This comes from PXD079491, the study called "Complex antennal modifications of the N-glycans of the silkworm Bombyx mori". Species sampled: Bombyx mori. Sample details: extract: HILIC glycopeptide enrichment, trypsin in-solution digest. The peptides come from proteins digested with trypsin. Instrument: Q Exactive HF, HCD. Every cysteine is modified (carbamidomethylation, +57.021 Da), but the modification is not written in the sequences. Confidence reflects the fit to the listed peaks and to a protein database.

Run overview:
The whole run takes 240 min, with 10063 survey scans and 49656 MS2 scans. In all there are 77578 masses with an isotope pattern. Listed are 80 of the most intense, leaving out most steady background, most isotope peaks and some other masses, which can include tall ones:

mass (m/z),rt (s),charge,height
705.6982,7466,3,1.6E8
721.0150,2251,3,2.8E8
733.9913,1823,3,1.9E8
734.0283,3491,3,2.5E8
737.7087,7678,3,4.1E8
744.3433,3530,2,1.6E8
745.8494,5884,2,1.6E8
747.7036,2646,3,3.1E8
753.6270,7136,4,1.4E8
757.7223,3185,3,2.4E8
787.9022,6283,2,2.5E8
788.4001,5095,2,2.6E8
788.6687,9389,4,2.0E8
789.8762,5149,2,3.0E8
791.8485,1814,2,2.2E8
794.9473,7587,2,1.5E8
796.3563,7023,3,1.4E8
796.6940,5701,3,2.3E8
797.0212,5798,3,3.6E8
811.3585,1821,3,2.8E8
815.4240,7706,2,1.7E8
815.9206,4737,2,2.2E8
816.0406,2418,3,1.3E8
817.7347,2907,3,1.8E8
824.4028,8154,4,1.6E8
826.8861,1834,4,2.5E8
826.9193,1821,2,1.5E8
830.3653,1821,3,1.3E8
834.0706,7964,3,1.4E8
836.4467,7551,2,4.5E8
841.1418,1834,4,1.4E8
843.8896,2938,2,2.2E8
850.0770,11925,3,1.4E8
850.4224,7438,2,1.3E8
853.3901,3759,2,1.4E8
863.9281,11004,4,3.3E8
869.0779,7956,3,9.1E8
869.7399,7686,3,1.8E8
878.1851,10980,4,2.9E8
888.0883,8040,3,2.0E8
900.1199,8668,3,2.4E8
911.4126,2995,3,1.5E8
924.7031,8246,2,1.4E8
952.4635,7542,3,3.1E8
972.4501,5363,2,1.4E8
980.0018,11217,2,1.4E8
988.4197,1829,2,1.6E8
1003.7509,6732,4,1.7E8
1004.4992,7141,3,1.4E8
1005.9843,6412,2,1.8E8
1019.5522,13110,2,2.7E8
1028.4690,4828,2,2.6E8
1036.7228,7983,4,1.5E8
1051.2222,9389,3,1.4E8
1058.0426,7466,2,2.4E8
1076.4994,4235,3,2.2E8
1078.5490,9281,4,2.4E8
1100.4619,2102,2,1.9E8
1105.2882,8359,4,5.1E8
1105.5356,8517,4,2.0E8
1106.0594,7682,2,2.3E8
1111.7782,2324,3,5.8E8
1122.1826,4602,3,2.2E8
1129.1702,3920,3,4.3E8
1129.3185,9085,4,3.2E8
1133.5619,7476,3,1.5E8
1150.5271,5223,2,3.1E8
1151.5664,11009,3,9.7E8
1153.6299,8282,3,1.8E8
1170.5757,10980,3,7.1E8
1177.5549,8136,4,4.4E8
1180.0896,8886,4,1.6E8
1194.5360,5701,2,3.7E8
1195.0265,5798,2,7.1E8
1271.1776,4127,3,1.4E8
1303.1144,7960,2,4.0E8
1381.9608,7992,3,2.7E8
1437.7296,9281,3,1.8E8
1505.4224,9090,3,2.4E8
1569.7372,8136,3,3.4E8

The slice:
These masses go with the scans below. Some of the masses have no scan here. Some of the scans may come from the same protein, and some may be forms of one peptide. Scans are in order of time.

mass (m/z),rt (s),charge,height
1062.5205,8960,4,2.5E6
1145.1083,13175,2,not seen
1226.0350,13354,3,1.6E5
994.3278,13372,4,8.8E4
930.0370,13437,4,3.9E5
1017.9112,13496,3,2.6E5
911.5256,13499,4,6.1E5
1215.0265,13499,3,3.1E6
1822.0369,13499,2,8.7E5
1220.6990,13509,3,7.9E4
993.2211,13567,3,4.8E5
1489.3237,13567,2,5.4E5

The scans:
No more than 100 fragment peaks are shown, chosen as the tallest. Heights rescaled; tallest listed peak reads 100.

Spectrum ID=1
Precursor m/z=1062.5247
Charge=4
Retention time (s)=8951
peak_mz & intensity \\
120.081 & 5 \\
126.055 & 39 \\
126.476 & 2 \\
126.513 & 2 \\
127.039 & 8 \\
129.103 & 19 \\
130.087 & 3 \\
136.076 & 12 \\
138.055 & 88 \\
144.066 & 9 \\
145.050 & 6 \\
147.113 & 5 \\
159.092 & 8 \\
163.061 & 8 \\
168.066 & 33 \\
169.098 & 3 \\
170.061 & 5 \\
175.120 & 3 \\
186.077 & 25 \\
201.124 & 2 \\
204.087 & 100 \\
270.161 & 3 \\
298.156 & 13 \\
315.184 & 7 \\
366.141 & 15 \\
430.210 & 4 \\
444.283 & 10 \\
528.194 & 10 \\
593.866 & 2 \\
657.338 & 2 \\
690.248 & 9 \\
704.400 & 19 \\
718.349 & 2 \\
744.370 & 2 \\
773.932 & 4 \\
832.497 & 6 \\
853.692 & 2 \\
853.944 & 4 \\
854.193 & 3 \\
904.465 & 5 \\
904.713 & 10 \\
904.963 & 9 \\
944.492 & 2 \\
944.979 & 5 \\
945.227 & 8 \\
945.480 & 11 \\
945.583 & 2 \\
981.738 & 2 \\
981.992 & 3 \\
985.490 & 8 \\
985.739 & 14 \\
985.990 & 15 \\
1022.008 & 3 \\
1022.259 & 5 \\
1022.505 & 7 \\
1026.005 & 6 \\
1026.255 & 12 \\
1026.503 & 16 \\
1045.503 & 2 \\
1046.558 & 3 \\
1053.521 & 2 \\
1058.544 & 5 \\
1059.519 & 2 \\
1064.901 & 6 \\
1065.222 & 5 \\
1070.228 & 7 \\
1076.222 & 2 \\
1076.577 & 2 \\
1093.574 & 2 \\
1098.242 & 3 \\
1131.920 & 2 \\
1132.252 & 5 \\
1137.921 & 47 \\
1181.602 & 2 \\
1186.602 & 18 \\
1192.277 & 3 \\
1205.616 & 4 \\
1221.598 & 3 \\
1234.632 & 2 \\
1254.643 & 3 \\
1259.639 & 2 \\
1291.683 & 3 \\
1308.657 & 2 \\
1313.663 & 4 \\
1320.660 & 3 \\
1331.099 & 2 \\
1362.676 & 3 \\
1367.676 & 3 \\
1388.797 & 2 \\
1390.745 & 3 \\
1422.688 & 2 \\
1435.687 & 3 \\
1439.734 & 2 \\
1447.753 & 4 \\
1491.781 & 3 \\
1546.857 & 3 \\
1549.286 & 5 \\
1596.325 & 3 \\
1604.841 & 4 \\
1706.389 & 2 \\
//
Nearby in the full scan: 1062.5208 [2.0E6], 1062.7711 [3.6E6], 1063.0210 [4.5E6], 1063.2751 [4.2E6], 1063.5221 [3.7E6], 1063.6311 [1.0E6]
Match: unidentified

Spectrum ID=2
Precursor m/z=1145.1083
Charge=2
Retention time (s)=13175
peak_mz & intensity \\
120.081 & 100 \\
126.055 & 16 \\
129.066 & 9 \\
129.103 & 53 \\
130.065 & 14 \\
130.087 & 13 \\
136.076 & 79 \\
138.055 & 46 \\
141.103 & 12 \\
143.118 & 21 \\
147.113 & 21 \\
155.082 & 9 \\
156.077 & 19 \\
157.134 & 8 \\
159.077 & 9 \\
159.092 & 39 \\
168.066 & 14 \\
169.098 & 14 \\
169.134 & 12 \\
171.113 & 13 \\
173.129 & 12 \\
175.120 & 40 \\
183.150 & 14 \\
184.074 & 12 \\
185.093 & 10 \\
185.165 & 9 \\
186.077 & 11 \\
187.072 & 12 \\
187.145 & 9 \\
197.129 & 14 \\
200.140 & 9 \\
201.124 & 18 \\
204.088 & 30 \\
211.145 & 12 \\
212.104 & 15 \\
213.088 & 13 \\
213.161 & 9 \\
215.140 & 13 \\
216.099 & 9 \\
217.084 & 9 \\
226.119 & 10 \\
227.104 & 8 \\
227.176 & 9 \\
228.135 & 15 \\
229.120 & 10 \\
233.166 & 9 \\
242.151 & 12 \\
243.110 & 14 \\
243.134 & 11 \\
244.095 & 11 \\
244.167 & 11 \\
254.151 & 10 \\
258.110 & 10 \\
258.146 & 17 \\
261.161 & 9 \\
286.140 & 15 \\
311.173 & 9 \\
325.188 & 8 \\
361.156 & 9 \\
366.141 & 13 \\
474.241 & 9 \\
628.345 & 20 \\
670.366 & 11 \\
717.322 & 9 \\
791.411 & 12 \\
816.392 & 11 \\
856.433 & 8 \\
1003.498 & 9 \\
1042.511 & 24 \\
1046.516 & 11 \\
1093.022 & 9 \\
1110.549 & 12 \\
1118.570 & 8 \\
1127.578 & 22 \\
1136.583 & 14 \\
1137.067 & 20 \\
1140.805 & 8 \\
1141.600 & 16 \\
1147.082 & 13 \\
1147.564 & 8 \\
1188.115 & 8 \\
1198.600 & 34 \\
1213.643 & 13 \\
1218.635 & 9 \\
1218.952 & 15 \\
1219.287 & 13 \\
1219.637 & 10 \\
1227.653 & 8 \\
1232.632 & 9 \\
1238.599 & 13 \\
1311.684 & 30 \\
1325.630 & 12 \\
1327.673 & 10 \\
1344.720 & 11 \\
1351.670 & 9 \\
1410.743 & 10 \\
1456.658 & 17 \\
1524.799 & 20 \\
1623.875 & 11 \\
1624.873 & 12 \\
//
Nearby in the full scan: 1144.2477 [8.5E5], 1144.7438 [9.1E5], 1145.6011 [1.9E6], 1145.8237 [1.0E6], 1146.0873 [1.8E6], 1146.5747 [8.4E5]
Match: FSGNFLVNVLGVWADVGGGGPAR (fairly high)
Peaks accounted for: 120.081: imm(F), 175.120: y1, 159.092: imm(W), 1198.600: y13, 1311.684: y14, 1042.511: y11, 1524.799: y16, 212.104: int. GGP, 286.140: int. ADV, 1136.583: precursor-NH3 2+, 1624.873: y17 isotope, 670.366: y8, 1623.875: y17, 226.119: int. GPA, 1410.743: y15, 856.433: y10

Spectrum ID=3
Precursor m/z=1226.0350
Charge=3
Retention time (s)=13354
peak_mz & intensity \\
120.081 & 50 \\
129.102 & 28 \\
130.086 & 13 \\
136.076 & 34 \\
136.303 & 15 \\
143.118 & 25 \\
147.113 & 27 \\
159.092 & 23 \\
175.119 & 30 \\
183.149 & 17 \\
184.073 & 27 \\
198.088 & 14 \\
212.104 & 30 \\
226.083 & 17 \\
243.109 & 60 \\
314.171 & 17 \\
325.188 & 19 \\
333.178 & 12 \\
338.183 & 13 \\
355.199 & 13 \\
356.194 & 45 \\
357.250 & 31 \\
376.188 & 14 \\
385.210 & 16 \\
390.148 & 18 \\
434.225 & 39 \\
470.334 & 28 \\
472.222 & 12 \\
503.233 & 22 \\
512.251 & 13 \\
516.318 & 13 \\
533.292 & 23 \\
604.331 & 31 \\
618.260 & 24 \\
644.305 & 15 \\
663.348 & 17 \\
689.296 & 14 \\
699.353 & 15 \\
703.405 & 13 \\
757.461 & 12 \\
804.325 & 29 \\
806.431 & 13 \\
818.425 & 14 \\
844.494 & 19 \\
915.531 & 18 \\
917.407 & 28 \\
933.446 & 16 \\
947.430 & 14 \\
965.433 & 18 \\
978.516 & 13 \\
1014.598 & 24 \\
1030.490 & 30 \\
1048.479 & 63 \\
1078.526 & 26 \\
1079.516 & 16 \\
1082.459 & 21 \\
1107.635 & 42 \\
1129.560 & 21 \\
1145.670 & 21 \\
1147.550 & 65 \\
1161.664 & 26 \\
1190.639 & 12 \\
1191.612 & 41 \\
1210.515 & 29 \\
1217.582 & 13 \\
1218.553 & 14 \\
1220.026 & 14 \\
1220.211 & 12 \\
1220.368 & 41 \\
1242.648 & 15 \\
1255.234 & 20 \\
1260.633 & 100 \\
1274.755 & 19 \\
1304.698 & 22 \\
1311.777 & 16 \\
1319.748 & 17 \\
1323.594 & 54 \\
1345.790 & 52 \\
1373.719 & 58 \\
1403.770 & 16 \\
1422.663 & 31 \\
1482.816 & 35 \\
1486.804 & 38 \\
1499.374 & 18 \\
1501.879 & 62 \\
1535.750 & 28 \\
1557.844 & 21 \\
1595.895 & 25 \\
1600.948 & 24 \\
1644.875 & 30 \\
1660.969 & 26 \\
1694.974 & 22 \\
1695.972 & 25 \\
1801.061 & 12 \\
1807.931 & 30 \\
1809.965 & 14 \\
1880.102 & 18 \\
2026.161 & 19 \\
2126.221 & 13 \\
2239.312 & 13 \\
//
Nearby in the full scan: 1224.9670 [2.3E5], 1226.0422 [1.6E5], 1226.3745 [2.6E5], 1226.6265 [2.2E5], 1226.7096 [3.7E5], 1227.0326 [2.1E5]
Match: QNLPNLM[Oxidation]NLLATVLVFAIVIYFQGFRVDLPIK (fairly high)
Peaks accounted for: 243.109: b2, 120.081: imm(F), 356.194: b3, 1107.635: y29 3+, 1220.368: precursor-NH3 3+, 1482.816: y12, 136.076: imm(Y), 357.250: y3, 129.102: y1-H2O, 470.334: y4, 147.113: y1, 1595.895: y13, 1695.972: y14 isotope, 1694.974: y14, 1255.234: y22 2+, 2026.161: y17, 325.188: int. NLP, 663.348: b6-NH3, 1319.748: y11, 226.083: b2-NH3, 1311.777: y23 2+, 699.353: int. PNLM[Oxidation]NL, 1220.026: precursor-H2O 3+, 338.183: b3-H2O, 130.086: y1-NH3, 472.222: int. PNLM[Oxidation]

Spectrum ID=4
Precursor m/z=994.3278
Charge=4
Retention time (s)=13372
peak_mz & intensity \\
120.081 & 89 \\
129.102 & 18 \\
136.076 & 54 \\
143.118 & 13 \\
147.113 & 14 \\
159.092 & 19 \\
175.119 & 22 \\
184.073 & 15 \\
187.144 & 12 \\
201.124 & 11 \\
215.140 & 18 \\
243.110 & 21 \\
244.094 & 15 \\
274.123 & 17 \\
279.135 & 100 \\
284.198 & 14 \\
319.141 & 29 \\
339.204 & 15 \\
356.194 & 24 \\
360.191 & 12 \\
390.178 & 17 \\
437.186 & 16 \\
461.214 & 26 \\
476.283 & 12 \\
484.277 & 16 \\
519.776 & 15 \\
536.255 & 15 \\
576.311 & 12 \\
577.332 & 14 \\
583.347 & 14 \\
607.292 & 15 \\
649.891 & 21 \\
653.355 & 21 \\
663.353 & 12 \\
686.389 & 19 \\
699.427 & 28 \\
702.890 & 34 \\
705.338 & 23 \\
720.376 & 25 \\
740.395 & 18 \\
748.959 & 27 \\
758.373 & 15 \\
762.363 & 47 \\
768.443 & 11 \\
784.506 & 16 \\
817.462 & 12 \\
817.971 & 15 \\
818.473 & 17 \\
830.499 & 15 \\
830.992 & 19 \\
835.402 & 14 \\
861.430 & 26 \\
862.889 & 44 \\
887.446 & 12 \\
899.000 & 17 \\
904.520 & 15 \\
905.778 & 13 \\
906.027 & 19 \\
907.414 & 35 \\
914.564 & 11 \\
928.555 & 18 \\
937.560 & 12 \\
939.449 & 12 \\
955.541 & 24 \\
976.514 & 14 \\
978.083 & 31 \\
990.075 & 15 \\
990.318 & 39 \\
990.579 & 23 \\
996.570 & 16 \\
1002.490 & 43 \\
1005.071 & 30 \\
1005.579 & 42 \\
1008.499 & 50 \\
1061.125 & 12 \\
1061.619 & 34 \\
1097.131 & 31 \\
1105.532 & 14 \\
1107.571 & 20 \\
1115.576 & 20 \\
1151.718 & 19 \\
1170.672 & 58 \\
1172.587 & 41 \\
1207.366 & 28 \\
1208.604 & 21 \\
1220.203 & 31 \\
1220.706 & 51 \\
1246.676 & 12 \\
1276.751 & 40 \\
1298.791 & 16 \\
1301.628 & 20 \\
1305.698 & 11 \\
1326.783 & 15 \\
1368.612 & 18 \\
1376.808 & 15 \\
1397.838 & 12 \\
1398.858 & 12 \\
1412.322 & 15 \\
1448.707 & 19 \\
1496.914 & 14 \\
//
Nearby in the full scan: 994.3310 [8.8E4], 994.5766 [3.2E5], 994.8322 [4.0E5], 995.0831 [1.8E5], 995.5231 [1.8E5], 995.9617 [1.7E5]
Match: QNLPNLMNLLATVLVFAIVIYFQGFRVDLPIKSAR (fairly high)
Peaks accounted for: 120.081: imm(F), 1170.672: y20 2+, 136.076: imm(Y), 1220.706: y21 2+ isotope, 1005.579: y17 2+ isotope, 1276.751: y22 2+, 990.318: precursor-NH3 4+ isotope, 1061.619: y18 2+, 1220.203: y21 2+, 1097.131: y19 2+, 1005.071: y17 2+, 356.194: b3, 955.541: y16 2+, 175.119: y1, 243.110: b2, 818.473: y14 2+ 2nd isotope, 899.000: y15 2+, 996.570: y17-NH3 2+, 784.506: y7, 1376.808: y24 2+, 990.075: precursor-NH3 4+, 817.971: y14 2+ isotope, 1412.322: y25 2+, 284.198: int. AIV, 663.353: b6-NH3, 817.462: y14 2+, 1305.698: b12-H2O

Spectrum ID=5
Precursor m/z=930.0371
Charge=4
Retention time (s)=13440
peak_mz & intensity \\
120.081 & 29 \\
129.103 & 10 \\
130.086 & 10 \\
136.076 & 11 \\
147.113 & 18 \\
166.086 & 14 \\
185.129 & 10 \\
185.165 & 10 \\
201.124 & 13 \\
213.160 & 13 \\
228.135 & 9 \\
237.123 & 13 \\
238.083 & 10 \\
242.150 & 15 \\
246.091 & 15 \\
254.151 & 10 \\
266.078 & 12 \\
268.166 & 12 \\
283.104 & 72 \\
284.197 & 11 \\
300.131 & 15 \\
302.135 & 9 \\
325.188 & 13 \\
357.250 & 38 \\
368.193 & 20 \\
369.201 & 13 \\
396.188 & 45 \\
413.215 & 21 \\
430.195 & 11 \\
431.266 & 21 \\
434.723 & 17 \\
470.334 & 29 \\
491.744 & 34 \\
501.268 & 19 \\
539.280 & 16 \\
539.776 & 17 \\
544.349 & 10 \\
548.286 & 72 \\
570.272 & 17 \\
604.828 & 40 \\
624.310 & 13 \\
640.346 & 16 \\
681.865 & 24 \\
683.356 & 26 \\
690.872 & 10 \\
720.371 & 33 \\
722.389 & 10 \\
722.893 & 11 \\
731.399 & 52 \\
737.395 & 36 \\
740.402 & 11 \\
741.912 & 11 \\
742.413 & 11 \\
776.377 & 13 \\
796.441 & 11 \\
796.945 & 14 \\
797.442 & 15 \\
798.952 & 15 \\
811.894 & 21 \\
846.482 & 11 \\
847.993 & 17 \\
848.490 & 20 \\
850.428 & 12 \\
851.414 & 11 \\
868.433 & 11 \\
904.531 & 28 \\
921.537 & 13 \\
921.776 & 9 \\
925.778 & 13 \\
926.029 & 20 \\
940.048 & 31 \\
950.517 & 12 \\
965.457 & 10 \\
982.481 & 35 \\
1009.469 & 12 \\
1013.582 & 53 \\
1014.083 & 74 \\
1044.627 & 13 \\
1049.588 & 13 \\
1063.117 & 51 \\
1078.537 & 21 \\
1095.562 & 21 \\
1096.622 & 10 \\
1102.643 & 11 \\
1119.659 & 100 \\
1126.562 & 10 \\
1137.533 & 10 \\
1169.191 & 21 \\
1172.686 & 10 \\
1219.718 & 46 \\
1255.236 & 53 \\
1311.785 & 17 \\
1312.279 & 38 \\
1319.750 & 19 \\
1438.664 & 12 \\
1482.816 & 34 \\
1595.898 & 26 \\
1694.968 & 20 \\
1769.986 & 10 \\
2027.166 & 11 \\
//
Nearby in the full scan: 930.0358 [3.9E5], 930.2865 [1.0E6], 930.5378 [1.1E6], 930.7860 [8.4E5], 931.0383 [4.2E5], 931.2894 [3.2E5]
Match: unassigned

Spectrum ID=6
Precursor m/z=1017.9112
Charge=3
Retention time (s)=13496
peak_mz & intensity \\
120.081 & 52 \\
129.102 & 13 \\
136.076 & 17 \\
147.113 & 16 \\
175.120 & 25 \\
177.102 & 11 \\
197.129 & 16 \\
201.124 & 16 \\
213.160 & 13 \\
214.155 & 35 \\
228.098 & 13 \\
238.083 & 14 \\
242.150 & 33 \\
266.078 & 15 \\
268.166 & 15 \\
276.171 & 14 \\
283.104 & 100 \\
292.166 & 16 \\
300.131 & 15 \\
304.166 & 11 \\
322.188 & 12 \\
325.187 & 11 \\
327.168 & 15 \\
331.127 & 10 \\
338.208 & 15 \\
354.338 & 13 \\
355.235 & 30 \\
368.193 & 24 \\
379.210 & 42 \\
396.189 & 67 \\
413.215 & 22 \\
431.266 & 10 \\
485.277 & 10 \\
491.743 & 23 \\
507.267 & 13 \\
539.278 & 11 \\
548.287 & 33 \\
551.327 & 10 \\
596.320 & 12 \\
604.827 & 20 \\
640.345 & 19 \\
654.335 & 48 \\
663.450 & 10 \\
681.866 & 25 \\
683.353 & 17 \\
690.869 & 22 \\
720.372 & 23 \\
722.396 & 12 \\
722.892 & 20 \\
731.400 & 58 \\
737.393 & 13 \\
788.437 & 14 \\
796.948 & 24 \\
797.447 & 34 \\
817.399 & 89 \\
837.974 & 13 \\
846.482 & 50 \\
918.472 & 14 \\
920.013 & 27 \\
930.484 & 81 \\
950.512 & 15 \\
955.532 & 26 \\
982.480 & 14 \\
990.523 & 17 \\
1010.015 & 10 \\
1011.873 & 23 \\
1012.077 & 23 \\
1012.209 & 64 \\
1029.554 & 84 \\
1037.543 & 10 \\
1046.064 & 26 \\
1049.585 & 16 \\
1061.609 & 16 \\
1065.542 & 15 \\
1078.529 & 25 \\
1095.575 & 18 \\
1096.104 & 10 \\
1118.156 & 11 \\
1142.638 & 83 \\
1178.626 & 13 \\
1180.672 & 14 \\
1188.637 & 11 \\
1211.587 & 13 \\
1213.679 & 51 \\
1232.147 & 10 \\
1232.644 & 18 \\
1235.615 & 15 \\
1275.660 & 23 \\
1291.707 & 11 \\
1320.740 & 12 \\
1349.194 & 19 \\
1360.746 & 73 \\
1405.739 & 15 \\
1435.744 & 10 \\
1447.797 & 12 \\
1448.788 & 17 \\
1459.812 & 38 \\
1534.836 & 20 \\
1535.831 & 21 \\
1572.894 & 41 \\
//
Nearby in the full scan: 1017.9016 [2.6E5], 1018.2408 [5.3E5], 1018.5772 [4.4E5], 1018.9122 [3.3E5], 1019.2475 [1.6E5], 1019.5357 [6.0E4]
Match: no reliable match

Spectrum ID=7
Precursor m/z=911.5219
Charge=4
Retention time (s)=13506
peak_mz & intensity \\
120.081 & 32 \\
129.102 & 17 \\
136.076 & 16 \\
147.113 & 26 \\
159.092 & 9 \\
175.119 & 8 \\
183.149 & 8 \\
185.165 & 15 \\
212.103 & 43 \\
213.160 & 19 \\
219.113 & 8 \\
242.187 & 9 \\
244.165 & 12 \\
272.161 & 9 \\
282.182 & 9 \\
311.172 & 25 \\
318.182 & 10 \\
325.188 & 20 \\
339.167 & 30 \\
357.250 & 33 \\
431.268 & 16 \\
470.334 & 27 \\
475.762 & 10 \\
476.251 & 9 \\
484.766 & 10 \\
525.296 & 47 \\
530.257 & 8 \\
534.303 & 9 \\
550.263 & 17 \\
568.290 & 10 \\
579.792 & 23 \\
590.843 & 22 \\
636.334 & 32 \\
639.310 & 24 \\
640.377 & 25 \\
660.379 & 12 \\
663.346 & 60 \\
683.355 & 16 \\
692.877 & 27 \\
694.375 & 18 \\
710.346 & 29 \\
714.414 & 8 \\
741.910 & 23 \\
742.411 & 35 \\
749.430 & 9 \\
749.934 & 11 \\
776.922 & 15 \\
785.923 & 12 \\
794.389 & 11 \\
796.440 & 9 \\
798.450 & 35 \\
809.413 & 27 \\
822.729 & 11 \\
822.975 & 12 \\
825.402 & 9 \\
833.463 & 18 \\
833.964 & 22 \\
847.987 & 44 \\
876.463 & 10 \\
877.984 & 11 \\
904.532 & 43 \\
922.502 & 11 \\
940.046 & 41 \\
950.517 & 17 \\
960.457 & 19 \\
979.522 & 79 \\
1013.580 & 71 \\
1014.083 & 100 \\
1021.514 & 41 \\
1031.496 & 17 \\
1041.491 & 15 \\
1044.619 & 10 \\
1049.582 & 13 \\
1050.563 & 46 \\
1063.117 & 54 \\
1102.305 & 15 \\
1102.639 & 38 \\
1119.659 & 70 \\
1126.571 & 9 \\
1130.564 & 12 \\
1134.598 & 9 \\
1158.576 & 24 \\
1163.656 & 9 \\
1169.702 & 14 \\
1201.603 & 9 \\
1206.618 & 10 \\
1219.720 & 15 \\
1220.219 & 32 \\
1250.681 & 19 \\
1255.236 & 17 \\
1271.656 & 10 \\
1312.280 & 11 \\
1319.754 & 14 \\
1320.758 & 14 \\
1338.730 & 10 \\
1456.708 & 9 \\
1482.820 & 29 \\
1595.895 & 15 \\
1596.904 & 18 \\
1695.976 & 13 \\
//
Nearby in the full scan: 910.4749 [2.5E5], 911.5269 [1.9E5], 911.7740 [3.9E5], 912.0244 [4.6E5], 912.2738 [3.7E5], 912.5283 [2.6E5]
Against scan 3, this peptide measures about 33.02 Da lighter. The peaks in common include scan 3's y1, y3, y4, y11, y12, y13 and y22 2+.
Match: [Gln->pyro-Glu]-QNLPNLMNLLATVLVFAIVIYFQGFRVDLPIK (high)
Peaks accounted for: 1014.083: y17 2+ isotope, 1013.580: y17 2+, 1119.659: y19 2+, 663.346: b6, 1063.117: y18 2+, 847.987: y14 2+, 904.532: y15 2+, 940.046: y16 2+, 1021.514: b9, 1102.639: y29 3+ isotope, 742.411: y12 2+ isotope, 798.450: y13 2+, 357.250: y3, 120.081: imm(F), 1220.219: y21 2+ isotope, 339.167: b3, 1482.820: y12, 470.334: y4, 147.113: y1, 311.172: a3, 741.910: y12 2+, 325.188: int. NLP, 1596.904: y13 isotope, 129.102: y1-H2O, 1255.236: y22 2+, 550.263: b5, 136.076: imm(Y), 431.268: int. LVFA, 683.355: int. PNLMNL, 1595.895: y13, 1219.720: y21 2+, 1102.305: y29 3+, 1320.758: y11 isotope, 1319.754: y11, 660.379: y11 2+, 794.389: b7, 1044.619: y9, 318.182: int. VFA, 1134.598: b10, 242.187: y2-H2O, 272.161: int. ATV

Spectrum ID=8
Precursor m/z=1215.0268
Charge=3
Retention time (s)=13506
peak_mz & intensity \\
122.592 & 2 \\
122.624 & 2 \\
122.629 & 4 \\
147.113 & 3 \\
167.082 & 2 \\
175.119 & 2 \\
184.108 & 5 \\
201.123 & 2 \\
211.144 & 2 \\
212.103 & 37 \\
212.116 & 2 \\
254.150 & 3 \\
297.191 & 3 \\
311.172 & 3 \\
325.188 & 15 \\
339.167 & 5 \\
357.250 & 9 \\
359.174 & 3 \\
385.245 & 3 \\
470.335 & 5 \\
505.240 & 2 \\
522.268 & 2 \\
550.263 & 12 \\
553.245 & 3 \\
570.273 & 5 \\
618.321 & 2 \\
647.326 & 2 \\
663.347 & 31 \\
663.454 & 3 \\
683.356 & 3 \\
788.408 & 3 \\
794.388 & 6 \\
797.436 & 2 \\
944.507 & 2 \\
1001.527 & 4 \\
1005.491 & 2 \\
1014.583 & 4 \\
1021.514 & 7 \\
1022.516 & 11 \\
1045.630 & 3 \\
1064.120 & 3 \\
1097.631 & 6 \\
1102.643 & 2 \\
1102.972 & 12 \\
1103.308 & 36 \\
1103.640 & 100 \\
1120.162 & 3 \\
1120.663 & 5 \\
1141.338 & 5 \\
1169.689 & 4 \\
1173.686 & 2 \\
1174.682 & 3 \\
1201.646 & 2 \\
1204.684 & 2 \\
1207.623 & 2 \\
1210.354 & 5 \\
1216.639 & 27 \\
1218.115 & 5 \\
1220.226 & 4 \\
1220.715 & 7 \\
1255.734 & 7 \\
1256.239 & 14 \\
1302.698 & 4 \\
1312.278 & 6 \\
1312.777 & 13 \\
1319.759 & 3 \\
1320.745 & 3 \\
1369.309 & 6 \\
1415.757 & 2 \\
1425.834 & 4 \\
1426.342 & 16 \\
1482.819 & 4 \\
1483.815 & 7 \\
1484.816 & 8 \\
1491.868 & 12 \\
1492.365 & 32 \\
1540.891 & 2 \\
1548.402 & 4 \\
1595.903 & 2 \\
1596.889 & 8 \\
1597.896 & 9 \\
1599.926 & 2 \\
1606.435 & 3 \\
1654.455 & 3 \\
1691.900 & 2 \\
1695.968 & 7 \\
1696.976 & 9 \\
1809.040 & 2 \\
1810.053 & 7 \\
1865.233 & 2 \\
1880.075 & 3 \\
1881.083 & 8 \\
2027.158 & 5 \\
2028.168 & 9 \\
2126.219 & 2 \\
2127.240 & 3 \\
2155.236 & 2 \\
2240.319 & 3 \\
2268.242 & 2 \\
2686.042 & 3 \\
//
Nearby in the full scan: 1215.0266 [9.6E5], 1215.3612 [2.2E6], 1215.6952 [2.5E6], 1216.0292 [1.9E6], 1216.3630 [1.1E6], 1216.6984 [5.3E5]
The same neutral mass as scan 7, in a different charge state and at about the same time. The peaks in common include scan 7's b7, b9, y1, y3, y4, y11, y12 and y13.
Match: [Gln->pyro-Glu]-QNLPNLMNLLATVLVFAIVIYFQGFRVDLPIK (fairly high)
Peaks accounted for: 663.347: b6, 550.263: b5, 357.250: y3, 1021.514: b9, 794.388: b7, 470.335: y4, 339.167: b3, 1482.819: y12, 311.172: a3, 147.113: y1, 1319.759: y11, 1595.903: y13, 522.268: a5

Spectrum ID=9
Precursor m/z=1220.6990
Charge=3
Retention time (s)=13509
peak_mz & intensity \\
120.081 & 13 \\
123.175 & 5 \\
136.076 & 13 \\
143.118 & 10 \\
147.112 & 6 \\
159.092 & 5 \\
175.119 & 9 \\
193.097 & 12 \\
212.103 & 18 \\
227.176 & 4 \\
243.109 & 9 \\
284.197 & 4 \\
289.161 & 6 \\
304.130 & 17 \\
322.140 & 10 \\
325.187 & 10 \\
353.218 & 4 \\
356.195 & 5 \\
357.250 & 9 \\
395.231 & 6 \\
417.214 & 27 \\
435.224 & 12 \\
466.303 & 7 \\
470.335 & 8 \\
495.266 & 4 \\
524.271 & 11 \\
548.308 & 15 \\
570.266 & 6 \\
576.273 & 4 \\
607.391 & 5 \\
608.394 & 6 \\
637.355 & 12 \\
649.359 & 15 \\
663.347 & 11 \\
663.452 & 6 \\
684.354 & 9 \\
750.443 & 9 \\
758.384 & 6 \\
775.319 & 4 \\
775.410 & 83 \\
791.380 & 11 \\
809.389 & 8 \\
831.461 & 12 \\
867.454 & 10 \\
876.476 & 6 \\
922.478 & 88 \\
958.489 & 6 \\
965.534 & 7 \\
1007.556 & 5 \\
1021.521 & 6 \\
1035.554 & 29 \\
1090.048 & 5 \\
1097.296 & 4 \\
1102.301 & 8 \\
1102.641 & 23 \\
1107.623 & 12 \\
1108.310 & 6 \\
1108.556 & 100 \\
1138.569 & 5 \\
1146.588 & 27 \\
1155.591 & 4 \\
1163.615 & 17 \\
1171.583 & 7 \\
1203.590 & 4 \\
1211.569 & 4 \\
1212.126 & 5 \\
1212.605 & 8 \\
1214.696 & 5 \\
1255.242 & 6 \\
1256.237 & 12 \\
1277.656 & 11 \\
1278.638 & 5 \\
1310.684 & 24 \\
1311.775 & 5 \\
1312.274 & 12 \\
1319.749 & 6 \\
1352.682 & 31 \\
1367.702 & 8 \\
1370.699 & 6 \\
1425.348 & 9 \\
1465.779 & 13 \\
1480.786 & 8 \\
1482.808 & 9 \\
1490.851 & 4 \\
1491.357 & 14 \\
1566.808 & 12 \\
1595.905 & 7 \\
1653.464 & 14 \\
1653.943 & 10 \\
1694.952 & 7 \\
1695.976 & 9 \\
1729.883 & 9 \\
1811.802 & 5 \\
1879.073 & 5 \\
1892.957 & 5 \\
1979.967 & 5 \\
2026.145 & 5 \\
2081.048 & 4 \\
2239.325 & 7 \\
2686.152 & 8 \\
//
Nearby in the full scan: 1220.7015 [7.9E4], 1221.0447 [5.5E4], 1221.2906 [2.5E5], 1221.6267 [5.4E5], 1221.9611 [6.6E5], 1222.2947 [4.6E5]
Compared with scan 3, the neutral mass is about 16.01 Da lighter. The peaks in common include scan 3's y4, y11, y12, y13, y14, y17, y22 2+ and y23 2+. Shifted by that mass, divided by the ion's charge: scan 3's y29 3+ to 1102.301.
Match: QNLPNLMNLLATVLVFAIVIYFQGFRVDLPIK (fairly high)
Peaks accounted for: 1102.641: y29 3+ isotope, 1491.357: y26 2+ isotope, 1465.779: y12-NH3, 120.081: imm(F), 136.076: imm(Y), 1312.274: y23 2+ isotope, 663.347: b6-NH3, 1425.348: y25 2+, 243.109: b2, 357.250: y3, 1482.808: y12, 470.335: y4, 1102.301: y29 3+, 1595.905: y13, 1694.952: y14, 1021.521: b9-NH3, 1319.749: y11, 1255.242: y22 2+, 147.112: y1, 1311.775: y23 2+, 356.195: b3, 1879.073: y16, 2026.145: y17, 1214.696: precursor-H2O 3+, 1490.851: y26 2+

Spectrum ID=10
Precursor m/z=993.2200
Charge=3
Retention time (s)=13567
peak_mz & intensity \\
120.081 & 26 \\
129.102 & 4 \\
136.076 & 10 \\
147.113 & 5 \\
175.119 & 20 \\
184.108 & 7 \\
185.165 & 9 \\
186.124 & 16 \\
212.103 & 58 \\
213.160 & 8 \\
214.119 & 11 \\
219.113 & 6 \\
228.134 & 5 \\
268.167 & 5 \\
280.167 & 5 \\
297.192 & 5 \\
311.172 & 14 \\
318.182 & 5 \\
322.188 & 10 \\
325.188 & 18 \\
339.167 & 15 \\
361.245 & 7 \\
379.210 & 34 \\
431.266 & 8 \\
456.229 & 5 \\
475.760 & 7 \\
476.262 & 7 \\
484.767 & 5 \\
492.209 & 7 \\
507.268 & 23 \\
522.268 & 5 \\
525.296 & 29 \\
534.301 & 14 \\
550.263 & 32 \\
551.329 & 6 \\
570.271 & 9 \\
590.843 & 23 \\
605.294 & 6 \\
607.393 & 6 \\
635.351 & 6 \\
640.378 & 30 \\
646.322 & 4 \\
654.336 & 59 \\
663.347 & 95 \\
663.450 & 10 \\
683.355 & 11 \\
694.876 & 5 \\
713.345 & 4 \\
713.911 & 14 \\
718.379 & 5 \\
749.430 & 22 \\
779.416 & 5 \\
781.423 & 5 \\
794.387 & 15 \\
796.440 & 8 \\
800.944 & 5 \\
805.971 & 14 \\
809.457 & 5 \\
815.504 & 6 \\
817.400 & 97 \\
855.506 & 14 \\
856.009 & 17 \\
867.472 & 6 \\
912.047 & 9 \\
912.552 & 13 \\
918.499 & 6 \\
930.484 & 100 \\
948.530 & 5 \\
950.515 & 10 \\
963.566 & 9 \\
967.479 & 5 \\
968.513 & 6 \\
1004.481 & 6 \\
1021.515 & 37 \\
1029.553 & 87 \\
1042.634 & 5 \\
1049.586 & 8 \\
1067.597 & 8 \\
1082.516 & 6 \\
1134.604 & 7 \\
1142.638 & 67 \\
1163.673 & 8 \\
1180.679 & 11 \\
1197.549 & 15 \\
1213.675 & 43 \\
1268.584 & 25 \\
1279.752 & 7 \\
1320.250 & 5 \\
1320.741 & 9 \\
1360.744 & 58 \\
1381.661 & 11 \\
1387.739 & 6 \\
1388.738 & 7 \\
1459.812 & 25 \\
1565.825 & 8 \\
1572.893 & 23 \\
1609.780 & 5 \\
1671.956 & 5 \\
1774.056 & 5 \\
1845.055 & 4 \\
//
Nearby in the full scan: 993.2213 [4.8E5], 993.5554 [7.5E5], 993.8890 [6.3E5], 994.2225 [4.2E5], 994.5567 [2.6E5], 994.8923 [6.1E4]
Against scan 7, this peptide measures about 665.42 Da lighter. Recurring here: that scan's b3, b5, b6, b7, b9 and b10. Moved by the same mass: that scan's y11 to 654.336 (y5 here), y12 to 817.400 (y6 here), y13 to 930.484 (y7 here).
Match: [Gln->pyro-Glu]-QNLPNLMNLLATVLVFAIVIYFQGFR (high)
Peaks accounted for: 930.484: y7, 817.400: y6, 663.347: b6, 1029.553: y8, 1142.638: y9, 654.336: y5, 1360.744: y11, 212.103: int. PN, 1213.675: y10, 1021.515: b9, 379.210: y3, 550.263: b5, 120.081: imm(F), 1459.812: y12, 1572.893: y13, 507.268: y4, 175.119: y1, 325.188: int. NLP, 794.387: b7, 339.167: b3, 311.172: a3, 683.355: int. PNLMNL, 322.188: y2, 136.076: imm(Y), 1320.741: y23 2+ isotope, 570.271: int. PNLMN, 185.165: int. VL-CO, 213.160: int. VL, 431.266: int. LVFA, 1134.604: b10, 184.108: int. PN-CO, 1388.738: b13-NH3, 1387.739: b13-H2O, 635.351: a6, 219.113: int. FA, 1004.481: b9-NH3, 228.134: int. NL, 522.268: a5, 1320.250: y23 2+, 1671.956: y14, 456.229: int. PNLM, 318.182: int. VFA, 646.322: b6-NH3

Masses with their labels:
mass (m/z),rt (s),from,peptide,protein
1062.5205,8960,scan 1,no label,-
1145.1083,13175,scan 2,FSGNFLVNVLGVWADVGGGGPAR,Transport protein Sec61 alpha subunit (Q19AA9)
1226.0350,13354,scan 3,QNLPNLM[Oxidation]NLLATVLVFAIVIYFQGFRVDLPIK,Transport protein Sec61 alpha subunit (Q19AA9)
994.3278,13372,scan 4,QNLPNLMNLLATVLVFAIVIYFQGFRVDLPIKSAR,Transport protein Sec61 alpha subunit (Q19AA9)
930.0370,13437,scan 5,no label,-
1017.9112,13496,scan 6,no label,-
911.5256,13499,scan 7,[Gln->pyro-Glu]-QNLPNLMNLLATVLVFAIVIYFQGFRVDLPIK,Transport protein Sec61 alpha subunit (Q19AA9)
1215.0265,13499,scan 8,[Gln->pyro-Glu]-QNLPNLMNLLATVLVFAIVIYFQGFRVDLPIK,Transport protein Sec61 alpha subunit (Q19AA9)
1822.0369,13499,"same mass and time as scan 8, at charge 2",[Gln->pyro-Glu]-QNLPNLMNLLATVLVFAIVIYFQGFRVDLPIK,Transport protein Sec61 alpha subunit (Q19AA9)
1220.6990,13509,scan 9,QNLPNLMNLLATVLVFAIVIYFQGFRVDLPIK,Transport protein Sec61 alpha subunit (Q19AA9)
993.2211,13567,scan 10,[Gln->pyro-Glu]-QNLPNLMNLLATVLVFAIVIYFQGFR,Transport protein Sec61 alpha subunit (Q19AA9)
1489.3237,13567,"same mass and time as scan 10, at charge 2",[Gln->pyro-Glu]-QNLPNLMNLLATVLVFAIVIYFQGFR,Transport protein Sec61 alpha subunit (Q19AA9)

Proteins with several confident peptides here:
- Scans 2, 3, 4, 7, 8, 9 and 10: 4 peptides of Transport protein Sec61 alpha subunit (733068, Q19AA9). These scans cover residues 237-271 and 312-334 of its 476 residues.